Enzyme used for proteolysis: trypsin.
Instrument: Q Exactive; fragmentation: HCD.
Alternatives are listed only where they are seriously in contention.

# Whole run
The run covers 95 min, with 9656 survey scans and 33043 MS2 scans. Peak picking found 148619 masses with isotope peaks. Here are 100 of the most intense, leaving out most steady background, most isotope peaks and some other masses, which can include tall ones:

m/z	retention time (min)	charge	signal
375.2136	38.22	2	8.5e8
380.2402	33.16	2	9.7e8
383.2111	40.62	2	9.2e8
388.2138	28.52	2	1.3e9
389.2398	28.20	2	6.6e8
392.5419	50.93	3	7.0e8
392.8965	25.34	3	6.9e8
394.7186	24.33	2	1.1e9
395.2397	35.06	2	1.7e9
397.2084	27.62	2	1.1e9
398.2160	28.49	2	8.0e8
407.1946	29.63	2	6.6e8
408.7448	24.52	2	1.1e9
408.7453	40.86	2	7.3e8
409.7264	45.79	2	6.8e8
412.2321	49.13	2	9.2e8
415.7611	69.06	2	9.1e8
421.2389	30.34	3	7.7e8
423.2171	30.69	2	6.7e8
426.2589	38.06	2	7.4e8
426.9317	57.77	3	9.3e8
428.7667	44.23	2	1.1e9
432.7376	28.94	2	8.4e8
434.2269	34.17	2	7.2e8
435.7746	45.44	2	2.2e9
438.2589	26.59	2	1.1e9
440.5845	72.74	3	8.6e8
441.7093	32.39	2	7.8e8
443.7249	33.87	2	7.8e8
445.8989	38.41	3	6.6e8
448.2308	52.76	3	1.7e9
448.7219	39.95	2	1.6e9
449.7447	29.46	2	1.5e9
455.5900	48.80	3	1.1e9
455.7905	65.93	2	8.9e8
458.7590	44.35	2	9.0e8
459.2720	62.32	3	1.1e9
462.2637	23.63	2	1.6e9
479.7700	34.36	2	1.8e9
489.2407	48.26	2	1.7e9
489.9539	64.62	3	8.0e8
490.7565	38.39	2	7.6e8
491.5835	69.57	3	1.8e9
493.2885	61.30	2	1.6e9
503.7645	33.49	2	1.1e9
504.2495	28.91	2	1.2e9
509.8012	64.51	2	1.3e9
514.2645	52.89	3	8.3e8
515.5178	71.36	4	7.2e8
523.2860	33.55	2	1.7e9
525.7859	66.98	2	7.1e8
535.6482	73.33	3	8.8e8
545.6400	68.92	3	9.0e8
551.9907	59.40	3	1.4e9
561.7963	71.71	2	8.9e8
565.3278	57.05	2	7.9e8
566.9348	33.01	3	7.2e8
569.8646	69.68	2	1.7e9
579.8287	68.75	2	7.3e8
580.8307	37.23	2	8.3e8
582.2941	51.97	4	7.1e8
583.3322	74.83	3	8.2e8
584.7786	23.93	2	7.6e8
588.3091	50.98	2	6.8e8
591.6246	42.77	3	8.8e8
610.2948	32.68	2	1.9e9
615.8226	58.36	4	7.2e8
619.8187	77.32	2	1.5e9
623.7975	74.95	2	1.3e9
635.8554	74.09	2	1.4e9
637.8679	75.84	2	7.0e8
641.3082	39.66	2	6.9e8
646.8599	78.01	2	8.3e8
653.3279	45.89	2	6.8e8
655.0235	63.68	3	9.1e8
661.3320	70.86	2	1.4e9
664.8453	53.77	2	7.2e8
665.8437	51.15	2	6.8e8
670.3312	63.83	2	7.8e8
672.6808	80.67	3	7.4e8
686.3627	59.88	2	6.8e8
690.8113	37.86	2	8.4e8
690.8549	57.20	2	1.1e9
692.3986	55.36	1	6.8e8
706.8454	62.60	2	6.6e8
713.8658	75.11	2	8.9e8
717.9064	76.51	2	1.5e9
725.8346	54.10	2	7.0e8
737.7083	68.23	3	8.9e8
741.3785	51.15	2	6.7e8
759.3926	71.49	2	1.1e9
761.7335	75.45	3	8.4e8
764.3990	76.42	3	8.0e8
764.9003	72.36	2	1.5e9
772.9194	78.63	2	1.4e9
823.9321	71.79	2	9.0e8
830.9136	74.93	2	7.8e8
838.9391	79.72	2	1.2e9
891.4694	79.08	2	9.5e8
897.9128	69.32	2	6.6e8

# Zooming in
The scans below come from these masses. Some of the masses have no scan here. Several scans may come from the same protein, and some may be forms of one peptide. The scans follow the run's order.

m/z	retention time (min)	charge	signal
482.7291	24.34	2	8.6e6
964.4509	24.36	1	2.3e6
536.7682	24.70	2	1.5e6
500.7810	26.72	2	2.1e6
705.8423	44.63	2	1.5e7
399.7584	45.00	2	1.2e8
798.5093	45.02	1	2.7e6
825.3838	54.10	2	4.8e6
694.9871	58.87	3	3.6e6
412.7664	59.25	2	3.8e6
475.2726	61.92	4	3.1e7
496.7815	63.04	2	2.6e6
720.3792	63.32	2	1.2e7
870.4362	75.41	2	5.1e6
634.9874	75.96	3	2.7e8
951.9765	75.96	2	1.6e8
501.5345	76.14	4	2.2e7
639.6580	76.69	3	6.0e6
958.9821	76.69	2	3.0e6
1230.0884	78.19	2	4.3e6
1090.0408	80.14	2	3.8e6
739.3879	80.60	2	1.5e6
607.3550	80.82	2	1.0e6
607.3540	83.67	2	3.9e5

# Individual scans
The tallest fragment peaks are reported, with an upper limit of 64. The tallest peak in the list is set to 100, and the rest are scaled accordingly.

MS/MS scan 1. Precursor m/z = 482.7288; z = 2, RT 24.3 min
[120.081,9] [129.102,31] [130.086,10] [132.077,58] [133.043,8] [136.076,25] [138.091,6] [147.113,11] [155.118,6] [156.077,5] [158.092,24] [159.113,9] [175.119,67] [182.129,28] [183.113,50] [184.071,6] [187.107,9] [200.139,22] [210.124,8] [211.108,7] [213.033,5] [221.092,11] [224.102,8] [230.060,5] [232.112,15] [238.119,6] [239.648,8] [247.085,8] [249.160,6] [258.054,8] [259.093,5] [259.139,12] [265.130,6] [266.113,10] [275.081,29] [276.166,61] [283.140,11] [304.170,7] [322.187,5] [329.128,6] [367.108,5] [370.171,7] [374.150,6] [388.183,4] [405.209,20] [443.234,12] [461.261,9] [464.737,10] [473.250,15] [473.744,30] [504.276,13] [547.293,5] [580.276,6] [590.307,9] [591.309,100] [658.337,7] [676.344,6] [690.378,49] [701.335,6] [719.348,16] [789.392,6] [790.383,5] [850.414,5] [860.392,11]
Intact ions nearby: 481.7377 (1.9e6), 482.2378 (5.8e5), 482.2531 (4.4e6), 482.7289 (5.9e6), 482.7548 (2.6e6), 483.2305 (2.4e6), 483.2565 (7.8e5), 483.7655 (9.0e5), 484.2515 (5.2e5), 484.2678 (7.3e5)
Possible peptides:
1. NC(cam)VSVETR, probability 99%
Peak annotations: {"175.119": "y1", "276.166": "y2", "405.209": "y3", "504.276": "y4", "591.309": "y5", "690.378": "y6", "850.414": "y7", "275.081": "b2", "374.150": "b3", "158.092": "y1-NH3", "259.139": "y2-NH3", "388.183": "y3-NH3", "258.054": "b2-NH3", "247.085": "a2", "159.113": "internal VS-CO", "187.107": "internal VS", "133.043": "Imm-C(cam)"}

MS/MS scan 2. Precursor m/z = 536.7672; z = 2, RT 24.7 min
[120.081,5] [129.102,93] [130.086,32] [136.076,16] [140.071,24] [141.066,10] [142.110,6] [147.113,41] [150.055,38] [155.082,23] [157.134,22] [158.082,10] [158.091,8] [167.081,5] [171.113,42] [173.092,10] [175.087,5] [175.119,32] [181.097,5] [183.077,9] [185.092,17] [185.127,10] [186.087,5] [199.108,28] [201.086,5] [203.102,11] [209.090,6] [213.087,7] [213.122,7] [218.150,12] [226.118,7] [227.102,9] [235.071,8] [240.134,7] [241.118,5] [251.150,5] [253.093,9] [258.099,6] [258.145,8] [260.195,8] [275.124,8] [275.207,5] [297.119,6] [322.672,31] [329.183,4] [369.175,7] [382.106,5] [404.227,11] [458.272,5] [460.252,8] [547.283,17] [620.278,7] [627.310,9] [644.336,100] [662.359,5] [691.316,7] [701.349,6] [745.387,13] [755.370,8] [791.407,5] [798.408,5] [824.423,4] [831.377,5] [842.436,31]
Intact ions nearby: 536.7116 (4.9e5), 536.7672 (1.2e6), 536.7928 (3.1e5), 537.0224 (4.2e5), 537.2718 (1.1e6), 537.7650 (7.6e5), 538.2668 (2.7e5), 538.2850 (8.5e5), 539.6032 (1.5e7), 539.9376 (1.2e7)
Possible peptides:
1. ETPTPE(me)QTR, probability 90%
Peak annotations: {"175.119": "y1", "404.227": "y3", "547.283": "y4", "644.336": "y5", "322.672": "y5++", "745.387": "y6", "842.436": "y7", "158.091": "y1-NH3", "627.310": "y5-NH3", "824.423": "y7-H2O", "213.087": "b2-H2O", "203.102": "a2", "369.175": "internal PE(me)Q"}

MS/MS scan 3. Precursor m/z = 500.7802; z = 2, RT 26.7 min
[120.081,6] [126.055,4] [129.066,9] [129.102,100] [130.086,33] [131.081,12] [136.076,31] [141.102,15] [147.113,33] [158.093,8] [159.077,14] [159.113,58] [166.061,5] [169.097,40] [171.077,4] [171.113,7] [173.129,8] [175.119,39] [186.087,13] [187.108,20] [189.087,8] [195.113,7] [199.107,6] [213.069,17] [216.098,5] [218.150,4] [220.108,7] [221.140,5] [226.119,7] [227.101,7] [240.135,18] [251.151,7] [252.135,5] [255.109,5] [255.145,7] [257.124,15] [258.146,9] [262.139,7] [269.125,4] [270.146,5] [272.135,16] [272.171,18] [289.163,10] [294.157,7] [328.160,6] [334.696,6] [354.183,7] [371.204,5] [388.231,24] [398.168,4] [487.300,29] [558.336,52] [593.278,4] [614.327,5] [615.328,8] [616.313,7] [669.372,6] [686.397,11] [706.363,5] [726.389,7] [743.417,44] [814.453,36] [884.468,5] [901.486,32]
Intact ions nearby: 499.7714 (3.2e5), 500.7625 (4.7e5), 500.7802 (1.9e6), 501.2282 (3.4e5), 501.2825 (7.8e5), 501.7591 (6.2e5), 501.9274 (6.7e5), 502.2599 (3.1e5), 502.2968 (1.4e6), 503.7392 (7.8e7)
Possible peptides:
1. VSAGQAVVNR, probability 99%
Peak annotations: {"175.119": "y1", "289.163": "y2", "388.231": "y3", "487.300": "y4", "558.336": "y5", "686.397": "y6", "743.417": "y7", "814.453": "y8", "901.486": "y9", "187.108": "b2", "258.146": "b3", "158.093": "y1-NH3", "272.135": "y2-NH3", "371.204": "y3-NH3", "669.372": "y6-NH3", "726.389": "y7-NH3", "884.468": "y9-NH3", "169.097": "b2-H2O", "240.135": "b3-H2O", "159.113": "a2", "129.066": "internal AG", "131.081": "internal SA-CO", "159.077": "internal SA", "171.113": "internal AV", "186.087": "internal GQ", "216.098": "internal SAG", "257.124": "internal AGQ", "328.160": "internal AGQA"}

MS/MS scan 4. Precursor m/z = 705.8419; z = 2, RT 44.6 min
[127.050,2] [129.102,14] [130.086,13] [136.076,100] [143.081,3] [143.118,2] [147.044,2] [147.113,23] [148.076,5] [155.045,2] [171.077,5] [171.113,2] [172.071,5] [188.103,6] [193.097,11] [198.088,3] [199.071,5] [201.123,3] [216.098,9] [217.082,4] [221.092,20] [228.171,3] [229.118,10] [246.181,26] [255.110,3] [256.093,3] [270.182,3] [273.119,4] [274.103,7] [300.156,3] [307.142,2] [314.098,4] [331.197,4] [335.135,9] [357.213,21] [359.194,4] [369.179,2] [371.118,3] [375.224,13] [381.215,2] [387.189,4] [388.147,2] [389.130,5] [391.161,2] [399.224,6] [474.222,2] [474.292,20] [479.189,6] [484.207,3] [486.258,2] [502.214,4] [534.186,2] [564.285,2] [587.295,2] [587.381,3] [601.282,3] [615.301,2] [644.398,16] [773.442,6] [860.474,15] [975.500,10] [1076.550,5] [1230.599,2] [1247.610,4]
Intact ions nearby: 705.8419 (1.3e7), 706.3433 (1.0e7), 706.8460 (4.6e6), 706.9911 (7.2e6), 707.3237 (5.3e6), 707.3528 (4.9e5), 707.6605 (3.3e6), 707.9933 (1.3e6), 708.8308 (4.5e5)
Possible peptides:
1. YGNTDSEGIVEVK, probability 99%
Peak annotations: {"147.113": "y1", "246.181": "y2", "375.224": "y3", "474.292": "y4", "587.381": "y5", "644.398": "y6", "773.442": "y7", "860.474": "y8", "975.500": "y9", "1076.550": "y10", "1247.610": "y12", "221.092": "b2", "335.135": "b3", "129.102": "y1-H2O", "130.086": "y1-NH3", "228.171": "y2-H2O", "357.213": "y3-H2O", "615.301": "y12-H2O++", "534.186": "b5-NH3", "193.097": "a2", "307.142": "a3", "143.118": "internal GI-CO", "171.113": "internal GI", "172.071": "internal GN", "188.103": "internal NT-CO", "198.088": "internal NT-H2O", "199.071": "internal TD-H2O", "201.123": "internal VE-CO", "216.098": "internal NT", "217.082": "internal TD", "229.118": "internal VE", "255.110": "internal GNT-H2O", "256.093": "internal SEG-H2O", "270.182": "internal GIV", "273.119": "internal GNT", "274.103": "internal SEG", "300.156": "internal EGI", "387.189": "internal SEGI", "388.147": "internal GNTD", "389.130": "internal DSEG", "399.224": "internal EGIV", "136.076": "Imm-Y"}

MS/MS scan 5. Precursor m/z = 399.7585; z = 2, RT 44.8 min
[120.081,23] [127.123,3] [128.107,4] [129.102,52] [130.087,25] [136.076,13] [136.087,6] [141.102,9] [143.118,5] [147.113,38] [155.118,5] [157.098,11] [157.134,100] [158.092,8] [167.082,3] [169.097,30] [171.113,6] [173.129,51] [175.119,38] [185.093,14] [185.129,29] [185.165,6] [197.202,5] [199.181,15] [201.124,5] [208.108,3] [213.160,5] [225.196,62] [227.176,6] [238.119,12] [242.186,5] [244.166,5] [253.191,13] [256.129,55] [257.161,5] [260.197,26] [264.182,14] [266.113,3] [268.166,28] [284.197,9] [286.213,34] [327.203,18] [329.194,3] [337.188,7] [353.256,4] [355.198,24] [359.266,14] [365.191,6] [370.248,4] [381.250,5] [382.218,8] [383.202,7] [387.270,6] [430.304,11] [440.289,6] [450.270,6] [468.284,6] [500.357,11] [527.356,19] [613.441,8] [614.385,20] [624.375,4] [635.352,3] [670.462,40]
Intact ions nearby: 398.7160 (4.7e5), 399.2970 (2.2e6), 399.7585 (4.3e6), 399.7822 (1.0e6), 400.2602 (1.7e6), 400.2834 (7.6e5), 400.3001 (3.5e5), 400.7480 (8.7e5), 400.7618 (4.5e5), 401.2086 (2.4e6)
Possible peptides:
1. ALSPAVLK, probability 99%
Peak annotations: {"147.113": "y1", "260.197": "y2", "359.266": "y3", "430.304": "y4", "527.356": "y5", "264.182": "y5++", "614.385": "y6", "185.129": "b2", "129.102": "y1-H2O", "130.087": "y1-NH3", "242.186": "y2-H2O", "157.134": "a2", "244.166": "a3", "238.119": "internal SPA-H2O", "256.129": "internal SPA", "268.166": "internal PAV", "284.197": "internal AVL", "355.198": "internal SPAV", "381.250": "internal PAVL"}

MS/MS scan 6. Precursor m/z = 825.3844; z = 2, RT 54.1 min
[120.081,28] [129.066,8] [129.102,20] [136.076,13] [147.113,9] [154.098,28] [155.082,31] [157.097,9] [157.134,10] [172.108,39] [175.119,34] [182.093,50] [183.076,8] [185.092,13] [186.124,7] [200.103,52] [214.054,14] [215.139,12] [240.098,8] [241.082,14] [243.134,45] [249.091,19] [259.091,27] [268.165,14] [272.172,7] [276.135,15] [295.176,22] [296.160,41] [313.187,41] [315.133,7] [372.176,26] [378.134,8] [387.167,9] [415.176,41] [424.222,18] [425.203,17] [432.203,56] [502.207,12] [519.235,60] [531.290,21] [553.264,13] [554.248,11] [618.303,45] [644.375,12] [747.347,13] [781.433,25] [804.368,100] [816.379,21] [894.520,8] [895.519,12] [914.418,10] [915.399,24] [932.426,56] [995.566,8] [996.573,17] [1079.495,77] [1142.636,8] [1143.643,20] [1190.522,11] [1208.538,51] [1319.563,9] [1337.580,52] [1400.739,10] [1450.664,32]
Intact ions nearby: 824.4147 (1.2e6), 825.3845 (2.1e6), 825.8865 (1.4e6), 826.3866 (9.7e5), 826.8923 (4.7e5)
Possible peptides:
1. QALEEFQGEVSPC(cam)R, probability 99%
Peak annotations: {"175.119": "y1", "432.203": "y3", "519.235": "y4", "618.303": "y5", "747.347": "y6", "804.368": "y7", "932.426": "y8", "1079.495": "y9", "1208.538": "y10", "1337.580": "y11", "1450.664": "y12", "200.103": "b2", "313.187": "b3", "415.176": "y3-NH3", "502.207": "y4-NH3", "914.418": "y8-H2O", "915.399": "y8-NH3", "1190.522": "y10-H2O", "1319.563": "y11-H2O", "182.093": "b2-H2O", "183.076": "b2-NH3", "295.176": "b3-H2O", "296.160": "b3-NH3", "424.222": "b4-H2O", "425.203": "b4-NH3", "553.264": "b5-H2O", "554.248": "b5-NH3", "172.108": "a2", "816.379": "parent-H2O++", "157.097": "internal SP-CO", "185.092": "internal SP", "215.139": "internal LE-CO", "241.082": "internal EE-H2O", "243.134": "internal LE", "259.091": "internal EE", "276.135": "internal FQ", "315.133": "internal QGE", "372.176": "internal LEE", "120.081": "Imm-F"}

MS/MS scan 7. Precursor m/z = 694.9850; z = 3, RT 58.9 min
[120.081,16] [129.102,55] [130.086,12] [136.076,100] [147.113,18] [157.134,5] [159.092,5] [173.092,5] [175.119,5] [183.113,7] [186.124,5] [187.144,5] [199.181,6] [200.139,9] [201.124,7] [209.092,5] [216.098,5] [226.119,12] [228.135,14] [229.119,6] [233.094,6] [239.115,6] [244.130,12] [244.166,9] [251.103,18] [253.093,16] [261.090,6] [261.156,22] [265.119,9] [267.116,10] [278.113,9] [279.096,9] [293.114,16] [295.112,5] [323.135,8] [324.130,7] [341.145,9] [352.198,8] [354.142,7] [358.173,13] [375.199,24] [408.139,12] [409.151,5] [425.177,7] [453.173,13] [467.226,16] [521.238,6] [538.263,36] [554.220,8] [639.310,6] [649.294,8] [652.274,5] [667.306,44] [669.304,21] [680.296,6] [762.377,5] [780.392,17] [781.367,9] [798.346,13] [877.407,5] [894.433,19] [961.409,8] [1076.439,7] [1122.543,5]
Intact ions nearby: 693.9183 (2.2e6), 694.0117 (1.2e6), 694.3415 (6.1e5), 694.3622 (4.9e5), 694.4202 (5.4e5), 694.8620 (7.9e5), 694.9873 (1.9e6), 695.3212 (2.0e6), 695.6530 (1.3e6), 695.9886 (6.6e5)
Possible peptides:
1. LTHDAELNLDYEMYNNK, probability 99%
Peak annotations: {"147.113": "y1", "261.156": "y2", "375.199": "y3", "669.304": "y5", "798.346": "y6", "961.409": "y7", "1076.439": "y8", "352.198": "b3", "467.226": "b4", "538.263": "b5", "667.306": "b6", "780.392": "b7", "894.433": "b8", "1122.543": "b10", "129.102": "y1-H2O", "130.086": "y1-NH3", "244.130": "y2-NH3", "358.173": "y3-NH3", "521.238": "y4-NH3", "649.294": "b6-H2O", "762.377": "b7-H2O", "877.407": "b8-NH3", "187.144": "a2", "639.310": "a6", "200.139": "internal LN-CO", "201.124": "internal LD-CO", "228.135": "internal LN", "229.119": "internal LD", "233.094": "internal EM-CO", "239.115": "internal TH", "251.103": "internal DY-CO", "253.093": "internal HD", "261.090": "internal EM", "265.119": "internal YE-CO", "267.116": "internal MY-CO", "278.113": "internal YN", "279.096": "internal DY", "293.114": "internal YE", "295.112": "internal MY", "324.130": "internal HDA", "354.142": "internal THD", "408.139": "internal DYE", "409.151": "internal MYN", "425.177": "internal THDA", "453.173": "internal HDAE", "136.076": "Imm-Y"}

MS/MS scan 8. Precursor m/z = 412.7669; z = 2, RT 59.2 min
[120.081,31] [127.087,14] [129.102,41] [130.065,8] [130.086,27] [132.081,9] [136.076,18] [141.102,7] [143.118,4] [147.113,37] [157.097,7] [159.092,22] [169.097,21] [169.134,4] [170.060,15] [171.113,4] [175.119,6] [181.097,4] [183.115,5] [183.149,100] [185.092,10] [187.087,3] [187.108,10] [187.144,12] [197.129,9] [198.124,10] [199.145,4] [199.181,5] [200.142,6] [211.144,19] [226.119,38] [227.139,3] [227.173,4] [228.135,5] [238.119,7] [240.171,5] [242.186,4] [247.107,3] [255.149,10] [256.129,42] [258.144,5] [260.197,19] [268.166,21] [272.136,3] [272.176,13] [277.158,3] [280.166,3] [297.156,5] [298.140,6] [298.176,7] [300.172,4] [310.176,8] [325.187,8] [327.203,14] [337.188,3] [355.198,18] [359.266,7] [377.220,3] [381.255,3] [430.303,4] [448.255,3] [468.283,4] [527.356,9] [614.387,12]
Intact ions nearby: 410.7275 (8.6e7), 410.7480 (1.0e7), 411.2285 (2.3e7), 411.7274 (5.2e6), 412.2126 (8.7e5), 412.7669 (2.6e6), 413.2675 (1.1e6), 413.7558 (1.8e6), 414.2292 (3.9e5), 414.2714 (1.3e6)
Compared with scan 5, the neutral mass is about 26.02 Da heavier. The peaks in common include that scan's y1, y2, y3, y4, y5 and y6. Shifted by that mass: that scan's b2 to 211.144.
Possible peptides:
1. (+26)-ALSPAVLK, probability 70%
2. PSLPAVLK, probability 10%
3. other, probability 20%
Peak annotations for the leading candidate: {"147.113": "y1", "260.197": "y2", "359.266": "y3", "430.303": "y4", "527.356": "y5", "614.387": "y6", "211.144": "b2", "298.176": "b3", "129.102": "y1-H2O", "130.086": "y1-NH3", "242.186": "y2-H2O", "280.166": "b3-H2O", "377.220": "b4-H2O", "448.255": "b5-H2O", "183.149": "a2", "238.119": "internal SPA-H2O", "256.129": "internal SPA", "268.166": "internal PAV", "355.198": "internal SPAV"}

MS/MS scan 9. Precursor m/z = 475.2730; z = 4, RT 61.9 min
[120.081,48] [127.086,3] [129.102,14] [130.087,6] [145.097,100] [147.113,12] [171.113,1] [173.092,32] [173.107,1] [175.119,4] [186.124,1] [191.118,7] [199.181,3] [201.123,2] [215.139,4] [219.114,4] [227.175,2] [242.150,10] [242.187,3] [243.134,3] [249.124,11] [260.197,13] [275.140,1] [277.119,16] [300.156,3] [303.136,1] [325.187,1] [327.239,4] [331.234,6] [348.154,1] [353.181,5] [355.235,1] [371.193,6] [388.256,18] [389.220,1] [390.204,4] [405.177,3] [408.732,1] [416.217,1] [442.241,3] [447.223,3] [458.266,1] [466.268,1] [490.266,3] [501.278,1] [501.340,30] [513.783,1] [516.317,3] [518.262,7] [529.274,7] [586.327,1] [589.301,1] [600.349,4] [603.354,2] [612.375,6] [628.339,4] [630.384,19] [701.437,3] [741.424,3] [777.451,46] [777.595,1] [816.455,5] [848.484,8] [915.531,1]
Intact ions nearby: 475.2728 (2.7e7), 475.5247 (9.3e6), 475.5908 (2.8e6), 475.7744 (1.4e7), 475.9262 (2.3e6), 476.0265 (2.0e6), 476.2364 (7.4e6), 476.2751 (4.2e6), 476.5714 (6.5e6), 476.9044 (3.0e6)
Possible peptides:
1. IRGDSVLLEVDGKEVLR, probability 90%
Peak annotations: {"175.119": "y1", "516.317": "y4", "701.437": "y6", "816.455": "y7", "408.732": "y7++", "915.531": "y8", "458.266": "y8++", "442.241": "b4", "529.274": "b5", "628.339": "b6", "741.424": "b7", "513.783": "y9-H2O++", "127.086": "b2-NH3++", "501.278": "a5", "600.349": "a6"}

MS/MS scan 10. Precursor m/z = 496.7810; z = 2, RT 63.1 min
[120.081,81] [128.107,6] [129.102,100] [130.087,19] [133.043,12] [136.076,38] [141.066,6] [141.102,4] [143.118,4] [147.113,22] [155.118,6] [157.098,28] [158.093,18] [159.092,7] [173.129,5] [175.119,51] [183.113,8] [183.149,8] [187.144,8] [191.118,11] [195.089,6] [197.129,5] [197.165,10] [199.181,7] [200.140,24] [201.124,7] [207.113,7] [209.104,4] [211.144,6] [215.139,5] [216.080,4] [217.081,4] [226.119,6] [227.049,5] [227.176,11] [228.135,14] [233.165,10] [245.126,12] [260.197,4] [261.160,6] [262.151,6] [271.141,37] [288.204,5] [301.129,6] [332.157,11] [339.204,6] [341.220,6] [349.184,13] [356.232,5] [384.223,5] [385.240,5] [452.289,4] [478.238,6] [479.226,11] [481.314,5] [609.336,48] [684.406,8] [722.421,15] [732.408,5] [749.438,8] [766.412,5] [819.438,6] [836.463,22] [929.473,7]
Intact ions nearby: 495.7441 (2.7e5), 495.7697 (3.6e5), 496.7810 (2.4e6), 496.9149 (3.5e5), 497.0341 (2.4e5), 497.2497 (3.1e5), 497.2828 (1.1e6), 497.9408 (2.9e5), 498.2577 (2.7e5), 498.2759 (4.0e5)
Possible peptides:
1. GVNLLFSSR, probability 99%
Peak annotations: {"175.119": "y1", "262.151": "y2", "349.184": "y3", "609.336": "y5", "722.421": "y6", "836.463": "y7", "157.098": "b2", "271.141": "b3", "384.223": "b4", "158.093": "y1-NH3", "245.126": "y2-NH3", "332.157": "y3-NH3", "478.238": "y4-H2O", "479.226": "y4-NH3", "819.438": "y7-NH3", "129.102": "a2", "356.232": "a4", "199.181": "internal LL-CO", "200.140": "internal NL-CO", "227.176": "internal LL", "228.135": "internal NL", "233.165": "internal LF-CO", "261.160": "internal LF", "341.220": "internal NLL", "120.081": "Imm-F"}

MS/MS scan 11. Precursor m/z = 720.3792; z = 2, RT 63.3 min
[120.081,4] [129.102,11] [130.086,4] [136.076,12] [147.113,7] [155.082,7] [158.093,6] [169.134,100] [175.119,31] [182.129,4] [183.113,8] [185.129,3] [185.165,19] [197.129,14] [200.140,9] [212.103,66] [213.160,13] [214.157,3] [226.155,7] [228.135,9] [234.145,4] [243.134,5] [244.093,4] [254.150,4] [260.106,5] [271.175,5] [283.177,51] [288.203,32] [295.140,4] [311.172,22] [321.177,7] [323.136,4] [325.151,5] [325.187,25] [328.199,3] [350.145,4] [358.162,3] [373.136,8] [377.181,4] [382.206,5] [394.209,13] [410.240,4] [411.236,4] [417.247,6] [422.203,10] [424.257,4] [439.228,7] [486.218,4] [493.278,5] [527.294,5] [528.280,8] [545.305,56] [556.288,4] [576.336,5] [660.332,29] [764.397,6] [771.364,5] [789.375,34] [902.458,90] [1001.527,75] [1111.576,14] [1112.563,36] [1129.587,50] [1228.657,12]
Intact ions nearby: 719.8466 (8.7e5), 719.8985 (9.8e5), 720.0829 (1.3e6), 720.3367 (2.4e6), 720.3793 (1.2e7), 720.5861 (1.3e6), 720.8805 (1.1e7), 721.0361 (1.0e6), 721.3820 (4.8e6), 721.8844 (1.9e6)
Possible peptides:
1. GGPVQVLEDQELR, probability 99%
Peak annotations: {"175.119": "y1", "288.203": "y2", "417.247": "y3", "545.305": "y4", "660.332": "y5", "789.375": "y6", "902.458": "y7", "1001.527": "y8", "1129.587": "y9", "1228.657": "y10", "212.103": "b3", "311.172": "b4", "439.228": "b5", "158.093": "y1-NH3", "271.175": "y2-NH3", "527.294": "y4-H2O", "528.280": "y4-NH3", "771.364": "y6-H2O", "1111.576": "y9-H2O", "1112.563": "y9-NH3", "556.288": "y9-H2O++", "422.203": "b5-NH3", "283.177": "a4", "411.236": "a5", "155.082": "internal GP", "169.134": "internal PV-CO", "185.165": "internal VL-CO", "197.129": "internal PV", "200.140": "internal VQ-CO", "213.160": "internal VL", "228.135": "internal VQ", "243.134": "internal LE", "244.093": "internal DQ", "254.150": "internal GPV", "325.187": "internal PVQ", "358.162": "internal LED", "373.136": "internal EDQ", "382.206": "internal GPVQ", "424.257": "internal PVQV", "486.218": "internal LEDQ"}

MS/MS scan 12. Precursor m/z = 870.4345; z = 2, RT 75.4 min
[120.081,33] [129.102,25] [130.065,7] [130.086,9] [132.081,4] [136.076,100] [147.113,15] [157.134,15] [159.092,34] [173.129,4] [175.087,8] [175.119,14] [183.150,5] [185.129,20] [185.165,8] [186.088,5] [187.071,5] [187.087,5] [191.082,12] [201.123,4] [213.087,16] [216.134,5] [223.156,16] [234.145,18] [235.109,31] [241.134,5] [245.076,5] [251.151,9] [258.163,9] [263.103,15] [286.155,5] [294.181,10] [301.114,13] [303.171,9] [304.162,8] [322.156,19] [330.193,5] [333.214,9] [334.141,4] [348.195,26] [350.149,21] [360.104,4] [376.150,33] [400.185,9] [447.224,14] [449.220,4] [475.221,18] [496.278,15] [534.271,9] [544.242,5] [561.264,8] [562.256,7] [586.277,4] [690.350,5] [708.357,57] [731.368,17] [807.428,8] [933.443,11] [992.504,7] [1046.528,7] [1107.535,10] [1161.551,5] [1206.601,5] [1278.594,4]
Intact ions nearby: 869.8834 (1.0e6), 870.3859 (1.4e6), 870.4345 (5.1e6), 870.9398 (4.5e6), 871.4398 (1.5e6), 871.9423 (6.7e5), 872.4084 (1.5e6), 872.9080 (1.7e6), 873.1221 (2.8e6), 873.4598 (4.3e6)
Possible peptides:
1. ALYWVDGQVPDYVSK, probability 99%
Peak annotations: {"147.113": "y1", "234.145": "y2", "333.214": "y3", "496.278": "y4", "708.357": "y6", "807.428": "y7", "992.504": "y9", "1107.535": "y10", "1206.601": "y11", "185.129": "b2", "348.195": "b3", "534.271": "b4", "933.443": "b8", "129.102": "y1-H2O", "130.086": "y1-NH3", "216.134": "y2-H2O", "690.350": "y6-H2O", "157.134": "a2", "186.088": "internal GQ", "213.087": "internal PD", "286.155": "internal WV", "301.114": "internal DGQ", "322.156": "internal YW-CO", "350.149": "internal YW", "376.150": "internal PDY", "400.185": "internal VDGQ", "449.220": "internal YWV", "475.221": "internal VPDY", "136.076": "Imm-Y", "159.092": "Imm-W"}

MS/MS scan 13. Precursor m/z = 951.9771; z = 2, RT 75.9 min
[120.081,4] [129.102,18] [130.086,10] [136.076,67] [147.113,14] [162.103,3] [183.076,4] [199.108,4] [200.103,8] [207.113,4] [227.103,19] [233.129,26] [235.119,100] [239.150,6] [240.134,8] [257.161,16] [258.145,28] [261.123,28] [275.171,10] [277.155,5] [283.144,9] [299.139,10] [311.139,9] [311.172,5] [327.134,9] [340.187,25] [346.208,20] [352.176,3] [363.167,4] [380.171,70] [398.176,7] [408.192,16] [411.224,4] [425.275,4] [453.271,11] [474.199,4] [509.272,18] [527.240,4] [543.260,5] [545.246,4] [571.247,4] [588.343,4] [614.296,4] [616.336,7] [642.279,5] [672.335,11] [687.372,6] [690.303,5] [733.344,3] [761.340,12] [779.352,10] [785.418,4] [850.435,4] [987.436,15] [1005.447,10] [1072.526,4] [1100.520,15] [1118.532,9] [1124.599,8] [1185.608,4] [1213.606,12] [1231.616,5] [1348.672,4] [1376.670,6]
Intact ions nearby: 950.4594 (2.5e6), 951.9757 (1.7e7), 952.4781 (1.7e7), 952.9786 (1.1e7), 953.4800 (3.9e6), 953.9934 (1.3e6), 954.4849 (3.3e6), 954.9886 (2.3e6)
Possible peptides:
1. HPYFYAPELLYYAQK, probability 99%
Peak annotations: {"147.113": "y1", "275.171": "y2", "346.208": "y3", "509.272": "y4", "672.335": "y5", "785.418": "y6", "1124.599": "y9", "235.119": "b2", "545.246": "b4", "779.352": "b6", "1005.447": "b8", "1118.532": "b9", "1231.616": "b10", "129.102": "y1-H2O", "130.086": "y1-NH3", "257.161": "y2-H2O", "258.145": "y2-NH3", "380.171": "b3-H2O", "527.240": "b4-H2O", "690.303": "b5-H2O", "761.340": "b6-H2O", "987.436": "b8-H2O", "1100.520": "b9-H2O", "1213.606": "b10-H2O", "1376.670": "b11-H2O", "199.108": "internal PE-CO", "200.103": "internal AQ", "227.103": "internal PE", "233.129": "internal PY-CO", "261.123": "internal PY", "277.155": "internal LY", "283.144": "internal YF-CO", "299.139": "internal YY-CO", "311.139": "internal YF", "327.134": "internal YY", "340.187": "internal PEL", "363.167": "internal YAQ", "408.192": "internal PYF", "411.224": "internal APEL", "453.271": "internal PELL", "474.199": "internal YFY", "616.336": "internal PELLY", "120.081": "Imm-F", "136.076": "Imm-Y"}

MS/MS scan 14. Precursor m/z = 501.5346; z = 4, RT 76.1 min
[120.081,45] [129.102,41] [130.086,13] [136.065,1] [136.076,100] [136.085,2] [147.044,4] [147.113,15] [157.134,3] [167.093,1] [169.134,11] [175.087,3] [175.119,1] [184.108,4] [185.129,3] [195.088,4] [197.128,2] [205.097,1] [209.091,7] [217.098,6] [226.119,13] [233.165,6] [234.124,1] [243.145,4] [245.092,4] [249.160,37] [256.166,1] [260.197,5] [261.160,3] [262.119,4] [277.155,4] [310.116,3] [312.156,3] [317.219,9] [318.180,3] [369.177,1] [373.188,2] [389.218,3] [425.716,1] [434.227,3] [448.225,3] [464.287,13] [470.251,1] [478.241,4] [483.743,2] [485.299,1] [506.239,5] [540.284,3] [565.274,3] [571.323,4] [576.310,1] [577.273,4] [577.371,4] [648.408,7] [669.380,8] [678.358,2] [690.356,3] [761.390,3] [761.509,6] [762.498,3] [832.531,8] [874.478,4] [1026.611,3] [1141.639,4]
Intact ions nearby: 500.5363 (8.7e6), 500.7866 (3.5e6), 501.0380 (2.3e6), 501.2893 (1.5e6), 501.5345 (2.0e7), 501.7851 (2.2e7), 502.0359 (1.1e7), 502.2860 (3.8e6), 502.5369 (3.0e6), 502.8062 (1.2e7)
Possible peptides:
1. YIFNKPVDGHALAIFGLK, probability 99%
Peak annotations: {"147.113": "y1", "260.197": "y2", "317.219": "y3", "464.287": "y4", "577.371": "y5", "648.408": "y6", "832.531": "y8", "485.299": "y9++", "1026.611": "y10", "1141.639": "y11", "571.323": "y11++", "669.380": "y13++", "277.155": "b2", "678.358": "b12++", "129.102": "y1-H2O", "130.086": "y1-NH3", "249.160": "a2", "157.134": "internal AL-CO", "167.093": "internal GH-CO", "169.134": "internal PV-CO", "185.129": "internal AL", "195.088": "internal GH", "197.128": "internal PV", "205.097": "internal FG", "233.165": "internal IF-CO", "234.124": "internal FN-CO", "243.145": "internal NK", "256.166": "internal ALA", "261.160": "internal IF", "262.119": "internal FN", "310.116": "internal DGH", "312.156": "internal PVD", "318.180": "internal IFG", "369.177": "internal PVDG", "389.218": "internal AIFG", "506.239": "internal PVDGH", "577.273": "internal PVDGHA", "120.081": "Imm-F", "136.076": "Imm-Y"}

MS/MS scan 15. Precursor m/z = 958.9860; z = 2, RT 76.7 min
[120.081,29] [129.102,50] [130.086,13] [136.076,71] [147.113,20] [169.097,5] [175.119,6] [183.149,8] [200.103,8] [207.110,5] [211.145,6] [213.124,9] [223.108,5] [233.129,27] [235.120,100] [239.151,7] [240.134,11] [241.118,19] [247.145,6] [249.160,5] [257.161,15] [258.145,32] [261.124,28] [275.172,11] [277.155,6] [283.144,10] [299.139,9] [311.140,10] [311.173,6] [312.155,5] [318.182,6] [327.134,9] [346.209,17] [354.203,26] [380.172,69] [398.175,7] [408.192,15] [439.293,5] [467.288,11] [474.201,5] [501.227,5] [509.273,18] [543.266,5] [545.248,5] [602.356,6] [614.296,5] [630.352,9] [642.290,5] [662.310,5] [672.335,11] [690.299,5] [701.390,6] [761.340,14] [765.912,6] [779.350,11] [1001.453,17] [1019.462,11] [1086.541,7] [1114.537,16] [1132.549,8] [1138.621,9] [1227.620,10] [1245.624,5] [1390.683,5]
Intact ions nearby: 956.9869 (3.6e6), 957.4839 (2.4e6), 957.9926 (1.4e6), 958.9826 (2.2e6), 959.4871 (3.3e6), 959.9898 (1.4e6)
Compared with scan 13, the neutral mass is about 14.02 Da heavier. Shared peaks include scan 13's b2, b4, b6, y1, y2, y3, y4 and y5. Moved by the same mass: scan 13's b8 to 1019.462, b9 to 1132.549, b10 to 1245.624, y9 to 1138.621.
Possible peptides:
1. HPYFYAPE(me)LLYYAQK, probability 90%
Peak annotations: {"147.113": "y1", "275.172": "y2", "346.209": "y3", "509.273": "y4", "672.335": "y5", "1138.621": "y9", "235.120": "b2", "545.248": "b4", "779.350": "b6", "1019.462": "b8", "1132.549": "b9", "1245.624": "b10", "129.102": "y1-H2O", "130.086": "y1-NH3", "257.161": "y2-H2O", "258.145": "y2-NH3", "380.172": "b3-H2O", "690.299": "b5-H2O", "761.340": "b6-H2O", "1001.453": "b8-H2O", "501.227": "b8-H2O++", "1114.537": "b9-H2O", "1227.620": "b10-H2O", "1390.683": "b11-H2O", "169.097": "internal AP", "200.103": "internal AQ", "213.124": "internal PE(me)-CO", "223.108": "internal PE(me)-H2O", "233.129": "internal PY-CO", "241.118": "internal PE(me)", "249.160": "internal LY-CO", "261.124": "internal PY", "277.155": "internal LY", "283.144": "internal YF-CO", "299.139": "internal YY-CO", "311.140": "internal YF", "312.155": "internal APE(me)", "327.134": "internal YY", "354.203": "internal PE(me)L", "408.192": "internal PYF", "467.288": "internal PE(me)LL", "474.201": "internal YFY", "630.352": "internal PE(me)LLY", "642.290": "internal PYFYA", "120.081": "Imm-F", "136.076": "Imm-Y"}

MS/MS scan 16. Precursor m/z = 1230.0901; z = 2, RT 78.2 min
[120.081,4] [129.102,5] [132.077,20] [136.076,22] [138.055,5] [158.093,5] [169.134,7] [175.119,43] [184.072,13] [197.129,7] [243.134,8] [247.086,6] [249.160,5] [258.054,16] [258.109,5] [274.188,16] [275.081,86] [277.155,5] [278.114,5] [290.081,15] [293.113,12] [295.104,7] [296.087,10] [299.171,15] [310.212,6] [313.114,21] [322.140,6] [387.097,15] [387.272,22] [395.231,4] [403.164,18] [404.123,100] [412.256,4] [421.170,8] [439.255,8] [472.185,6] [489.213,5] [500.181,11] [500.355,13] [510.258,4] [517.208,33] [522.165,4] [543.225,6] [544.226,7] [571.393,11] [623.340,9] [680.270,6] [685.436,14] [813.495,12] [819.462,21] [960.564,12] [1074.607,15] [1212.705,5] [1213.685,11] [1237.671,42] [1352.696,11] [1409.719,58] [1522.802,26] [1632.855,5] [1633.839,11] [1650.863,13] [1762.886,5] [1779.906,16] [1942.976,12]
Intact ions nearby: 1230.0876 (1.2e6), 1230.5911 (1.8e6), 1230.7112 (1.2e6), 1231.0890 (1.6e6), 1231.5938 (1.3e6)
Possible peptides:
1. NC(cam)ELYEQLGDYNFQNALLVR, probability 99%
Peak annotations: {"175.119": "y1", "274.188": "y2", "387.272": "y3", "500.355": "y4", "571.393": "y5", "685.436": "y6", "813.495": "y7", "960.564": "y8", "1074.607": "y9", "1237.671": "y10", "1352.696": "y11", "1409.719": "y12", "1522.802": "y13", "1650.863": "y14", "1779.906": "y15", "1942.976": "y16", "275.081": "b2", "404.123": "b3", "517.208": "b4", "680.270": "b5", "158.093": "y1-NH3", "1632.855": "y14-H2O", "1633.839": "y14-NH3", "1762.886": "y15-NH3", "258.054": "b2-NH3", "387.097": "b3-NH3", "500.181": "b4-NH3", "247.086": "a2", "489.213": "a4", "243.134": "internal EL", "249.160": "internal LY-CO", "258.109": "internal EQ", "277.155": "internal LY", "278.114": "internal YN", "290.081": "internal C(cam)E", "293.113": "internal YE", "299.171": "internal QLG", "403.164": "internal C(cam)EL", "412.256": "internal NALL", "421.170": "internal YEQ", "120.081": "Imm-F", "136.076": "Imm-Y"}

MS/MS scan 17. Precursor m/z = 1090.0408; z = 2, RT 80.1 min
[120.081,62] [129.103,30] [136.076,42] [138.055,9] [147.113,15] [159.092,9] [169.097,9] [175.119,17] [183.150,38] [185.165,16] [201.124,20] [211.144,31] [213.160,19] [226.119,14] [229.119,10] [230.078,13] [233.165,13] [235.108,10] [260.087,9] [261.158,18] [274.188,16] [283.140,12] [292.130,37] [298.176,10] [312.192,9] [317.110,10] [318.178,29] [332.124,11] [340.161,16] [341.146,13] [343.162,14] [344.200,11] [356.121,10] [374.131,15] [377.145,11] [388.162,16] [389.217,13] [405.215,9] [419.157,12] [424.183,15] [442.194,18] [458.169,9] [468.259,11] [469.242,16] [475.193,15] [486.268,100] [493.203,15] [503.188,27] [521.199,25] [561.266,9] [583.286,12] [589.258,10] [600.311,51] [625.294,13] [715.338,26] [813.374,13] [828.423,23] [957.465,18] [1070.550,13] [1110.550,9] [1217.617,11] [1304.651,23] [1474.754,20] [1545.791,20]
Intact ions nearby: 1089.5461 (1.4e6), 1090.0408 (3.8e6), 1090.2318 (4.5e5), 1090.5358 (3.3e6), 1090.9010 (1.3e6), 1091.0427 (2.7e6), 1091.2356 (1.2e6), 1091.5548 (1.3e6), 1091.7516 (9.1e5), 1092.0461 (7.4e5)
Possible peptides:
1. GGDSGFIAGLSFLELDNPAGNK, probability 99%
Peak annotations: {"147.113": "y1", "261.158": "y2", "318.178": "y3", "389.217": "y4", "486.268": "y5", "600.311": "y6", "715.338": "y7", "828.423": "y8", "957.465": "y9", "1070.550": "y10", "1217.617": "y11", "1304.651": "y12", "1474.754": "y14", "1545.791": "y15", "230.078": "b3", "317.110": "b4", "374.131": "b5", "521.199": "b6", "129.103": "y1-H2O", "469.242": "y5-NH3", "583.286": "y6-NH3", "356.121": "b5-H2O", "503.188": "b6-H2O", "493.203": "a6", "169.097": "internal PA", "201.124": "internal LS", "226.119": "internal PAG", "229.119": "internal LD", "235.108": "internal SF", "260.087": "internal GDS", "283.140": "internal NPA", "292.130": "internal SGF", "340.161": "internal NPAG", "343.162": "internal LDN", "405.215": "internal SGFI", "120.081": "Imm-F"}

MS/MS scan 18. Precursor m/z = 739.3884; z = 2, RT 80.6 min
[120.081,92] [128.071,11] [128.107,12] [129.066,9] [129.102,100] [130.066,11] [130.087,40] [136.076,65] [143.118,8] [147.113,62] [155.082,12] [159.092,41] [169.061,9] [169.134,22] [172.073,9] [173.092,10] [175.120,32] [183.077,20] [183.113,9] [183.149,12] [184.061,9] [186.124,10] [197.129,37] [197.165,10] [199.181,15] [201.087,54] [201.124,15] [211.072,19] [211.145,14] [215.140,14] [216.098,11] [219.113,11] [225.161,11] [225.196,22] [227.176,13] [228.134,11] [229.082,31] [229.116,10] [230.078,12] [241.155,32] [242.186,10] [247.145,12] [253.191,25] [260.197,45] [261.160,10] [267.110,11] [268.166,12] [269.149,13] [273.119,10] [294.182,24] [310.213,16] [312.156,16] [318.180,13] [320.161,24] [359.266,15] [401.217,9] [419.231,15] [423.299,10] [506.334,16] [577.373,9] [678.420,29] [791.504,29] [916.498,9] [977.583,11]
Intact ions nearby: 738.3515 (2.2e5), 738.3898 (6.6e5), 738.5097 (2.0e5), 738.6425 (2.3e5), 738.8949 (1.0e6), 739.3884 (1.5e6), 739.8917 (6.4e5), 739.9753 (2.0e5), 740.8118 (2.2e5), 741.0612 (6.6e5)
Possible peptides:
1. (ac)-GEGNTWLTAFVLK, probability 85%
2. other, probability 15%
Peak annotations: {"147.113": "y1", "260.197": "y2", "359.266": "y3", "506.334": "y4", "577.373": "y5", "678.420": "y6", "791.504": "y7", "977.583": "y8", "229.082": "b2", "129.102": "y1-H2O", "130.087": "y1-NH3", "242.186": "y2-H2O", "211.072": "b2-H2O", "201.087": "a2", "273.119": "internal GNT", "318.180": "internal AFV", "320.161": "internal TAF", "401.217": "internal TWL", "419.231": "internal TAFV", "120.081": "Imm-F", "159.092": "Imm-W"}

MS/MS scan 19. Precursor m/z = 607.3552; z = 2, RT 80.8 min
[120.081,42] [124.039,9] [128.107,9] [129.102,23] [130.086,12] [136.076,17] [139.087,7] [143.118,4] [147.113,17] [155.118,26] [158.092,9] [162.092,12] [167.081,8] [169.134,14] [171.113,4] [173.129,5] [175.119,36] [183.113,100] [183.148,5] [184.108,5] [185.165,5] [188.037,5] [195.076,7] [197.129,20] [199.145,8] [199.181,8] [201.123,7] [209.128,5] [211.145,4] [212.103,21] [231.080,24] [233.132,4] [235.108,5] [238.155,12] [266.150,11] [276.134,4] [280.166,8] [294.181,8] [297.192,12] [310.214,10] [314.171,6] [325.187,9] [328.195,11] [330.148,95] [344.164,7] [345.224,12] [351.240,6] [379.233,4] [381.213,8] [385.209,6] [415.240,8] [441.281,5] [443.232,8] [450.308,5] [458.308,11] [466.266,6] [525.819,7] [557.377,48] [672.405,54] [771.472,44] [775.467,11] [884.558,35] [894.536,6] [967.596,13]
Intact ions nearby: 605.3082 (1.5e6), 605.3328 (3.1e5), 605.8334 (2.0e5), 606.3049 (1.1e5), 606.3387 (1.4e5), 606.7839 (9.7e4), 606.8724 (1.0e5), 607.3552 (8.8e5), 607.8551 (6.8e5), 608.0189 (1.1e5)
Possible peptides:
1. (+26)-VGM(ox)LVDVLGLR, probability 90%
Peak annotations: {"175.119": "y1", "345.224": "y3", "458.308": "y4", "557.377": "y5", "672.405": "y6", "771.472": "y7", "884.558": "y8", "183.113": "b2", "330.148": "b3", "443.232": "b4", "158.092": "y1-NH3", "328.195": "y3-NH3", "441.281": "y4-NH3", "967.596": "y9-CH4SO", "266.150": "b3-CH4SO", "379.233": "b4-CH4SO", "155.118": "a2", "415.240": "a4", "143.118": "internal LG-CO", "171.113": "internal LG", "314.171": "internal VDV", "385.209": "internal DVLG"}

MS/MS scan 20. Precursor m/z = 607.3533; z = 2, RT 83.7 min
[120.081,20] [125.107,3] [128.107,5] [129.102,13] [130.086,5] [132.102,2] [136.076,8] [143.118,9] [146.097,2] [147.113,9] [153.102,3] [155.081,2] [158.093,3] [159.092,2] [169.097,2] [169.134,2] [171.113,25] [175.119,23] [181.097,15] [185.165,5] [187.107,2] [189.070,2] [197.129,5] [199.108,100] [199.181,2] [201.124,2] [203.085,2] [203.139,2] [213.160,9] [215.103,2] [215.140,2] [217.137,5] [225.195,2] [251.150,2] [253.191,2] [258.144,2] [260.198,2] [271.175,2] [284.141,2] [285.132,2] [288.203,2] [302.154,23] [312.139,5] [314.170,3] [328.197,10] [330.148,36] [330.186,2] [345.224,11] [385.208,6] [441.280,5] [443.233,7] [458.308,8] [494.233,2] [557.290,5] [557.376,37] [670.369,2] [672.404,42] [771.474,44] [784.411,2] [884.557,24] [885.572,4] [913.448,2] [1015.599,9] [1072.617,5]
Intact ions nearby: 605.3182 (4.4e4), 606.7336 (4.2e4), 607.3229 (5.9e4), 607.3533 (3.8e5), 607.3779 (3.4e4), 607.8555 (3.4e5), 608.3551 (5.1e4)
The same precursor as scan 19, but 3 min later. A modification may sit on another residue here, which would move the fragments between the two sites. Recurring here: scan 19's b4, y1, y3, y4, y5, y6, y7 and y8.
Possible peptides:
1. (ac)-VGMLVDVLGLR, probability 90%
Peak annotations: {"175.119": "y1", "288.203": "y2", "345.224": "y3", "458.308": "y4", "557.376": "y5", "672.404": "y6", "771.474": "y7", "884.557": "y8", "1015.599": "y9", "1072.617": "y10", "199.108": "b2", "330.148": "b3", "443.233": "b4", "158.093": "y1-NH3", "271.175": "y2-NH3", "328.197": "y3-NH3", "441.280": "y4-NH3", "181.097": "b2-H2O", "312.139": "b3-H2O", "171.113": "a2", "302.154": "a3", "185.165": "internal LV-CO", "187.107": "internal VD-CO", "189.070": "internal GM", "213.160": "internal LV", "215.103": "internal VD", "314.170": "internal VDV", "385.208": "internal DVLG"}

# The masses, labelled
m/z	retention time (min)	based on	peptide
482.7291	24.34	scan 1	NC(cam)VSVETR
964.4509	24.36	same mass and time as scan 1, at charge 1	NC(cam)VSVETR
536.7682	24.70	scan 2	ETPTPE(me)QTR
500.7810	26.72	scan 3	VSAGQAVVNR
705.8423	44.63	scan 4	YGNTDSEGIVEVK
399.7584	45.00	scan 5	ALSPAVLK
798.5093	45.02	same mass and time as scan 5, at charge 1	ALSPAVLK
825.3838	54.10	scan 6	QALEEFQGEVSPC(cam)R
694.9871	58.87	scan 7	LTHDAELNLDYEMYNNK
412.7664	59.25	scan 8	(+26)-ALSPAVLK (uncertain)
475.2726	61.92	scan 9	IRGDSVLLEVDGKEVLR
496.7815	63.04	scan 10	GVNLLFSSR
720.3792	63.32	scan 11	GGPVQVLEDQELR
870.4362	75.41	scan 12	ALYWVDGQVPDYVSK
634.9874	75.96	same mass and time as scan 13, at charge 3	HPYFYAPELLYYAQK
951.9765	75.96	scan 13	HPYFYAPELLYYAQK
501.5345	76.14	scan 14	YIFNKPVDGHALAIFGLK
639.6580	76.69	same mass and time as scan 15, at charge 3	HPYFYAPE(me)LLYYAQK
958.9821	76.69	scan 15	HPYFYAPE(me)LLYYAQK
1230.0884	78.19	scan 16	NC(cam)ELYEQLGDYNFQNALLVR
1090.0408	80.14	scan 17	GGDSGFIAGLSFLELDNPAGNK
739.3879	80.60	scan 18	(ac)-GEGNTWLTAFVLK
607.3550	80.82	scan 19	(+26)-VGM(ox)LVDVLGLR
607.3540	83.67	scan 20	(ac)-VGMLVDVLGLR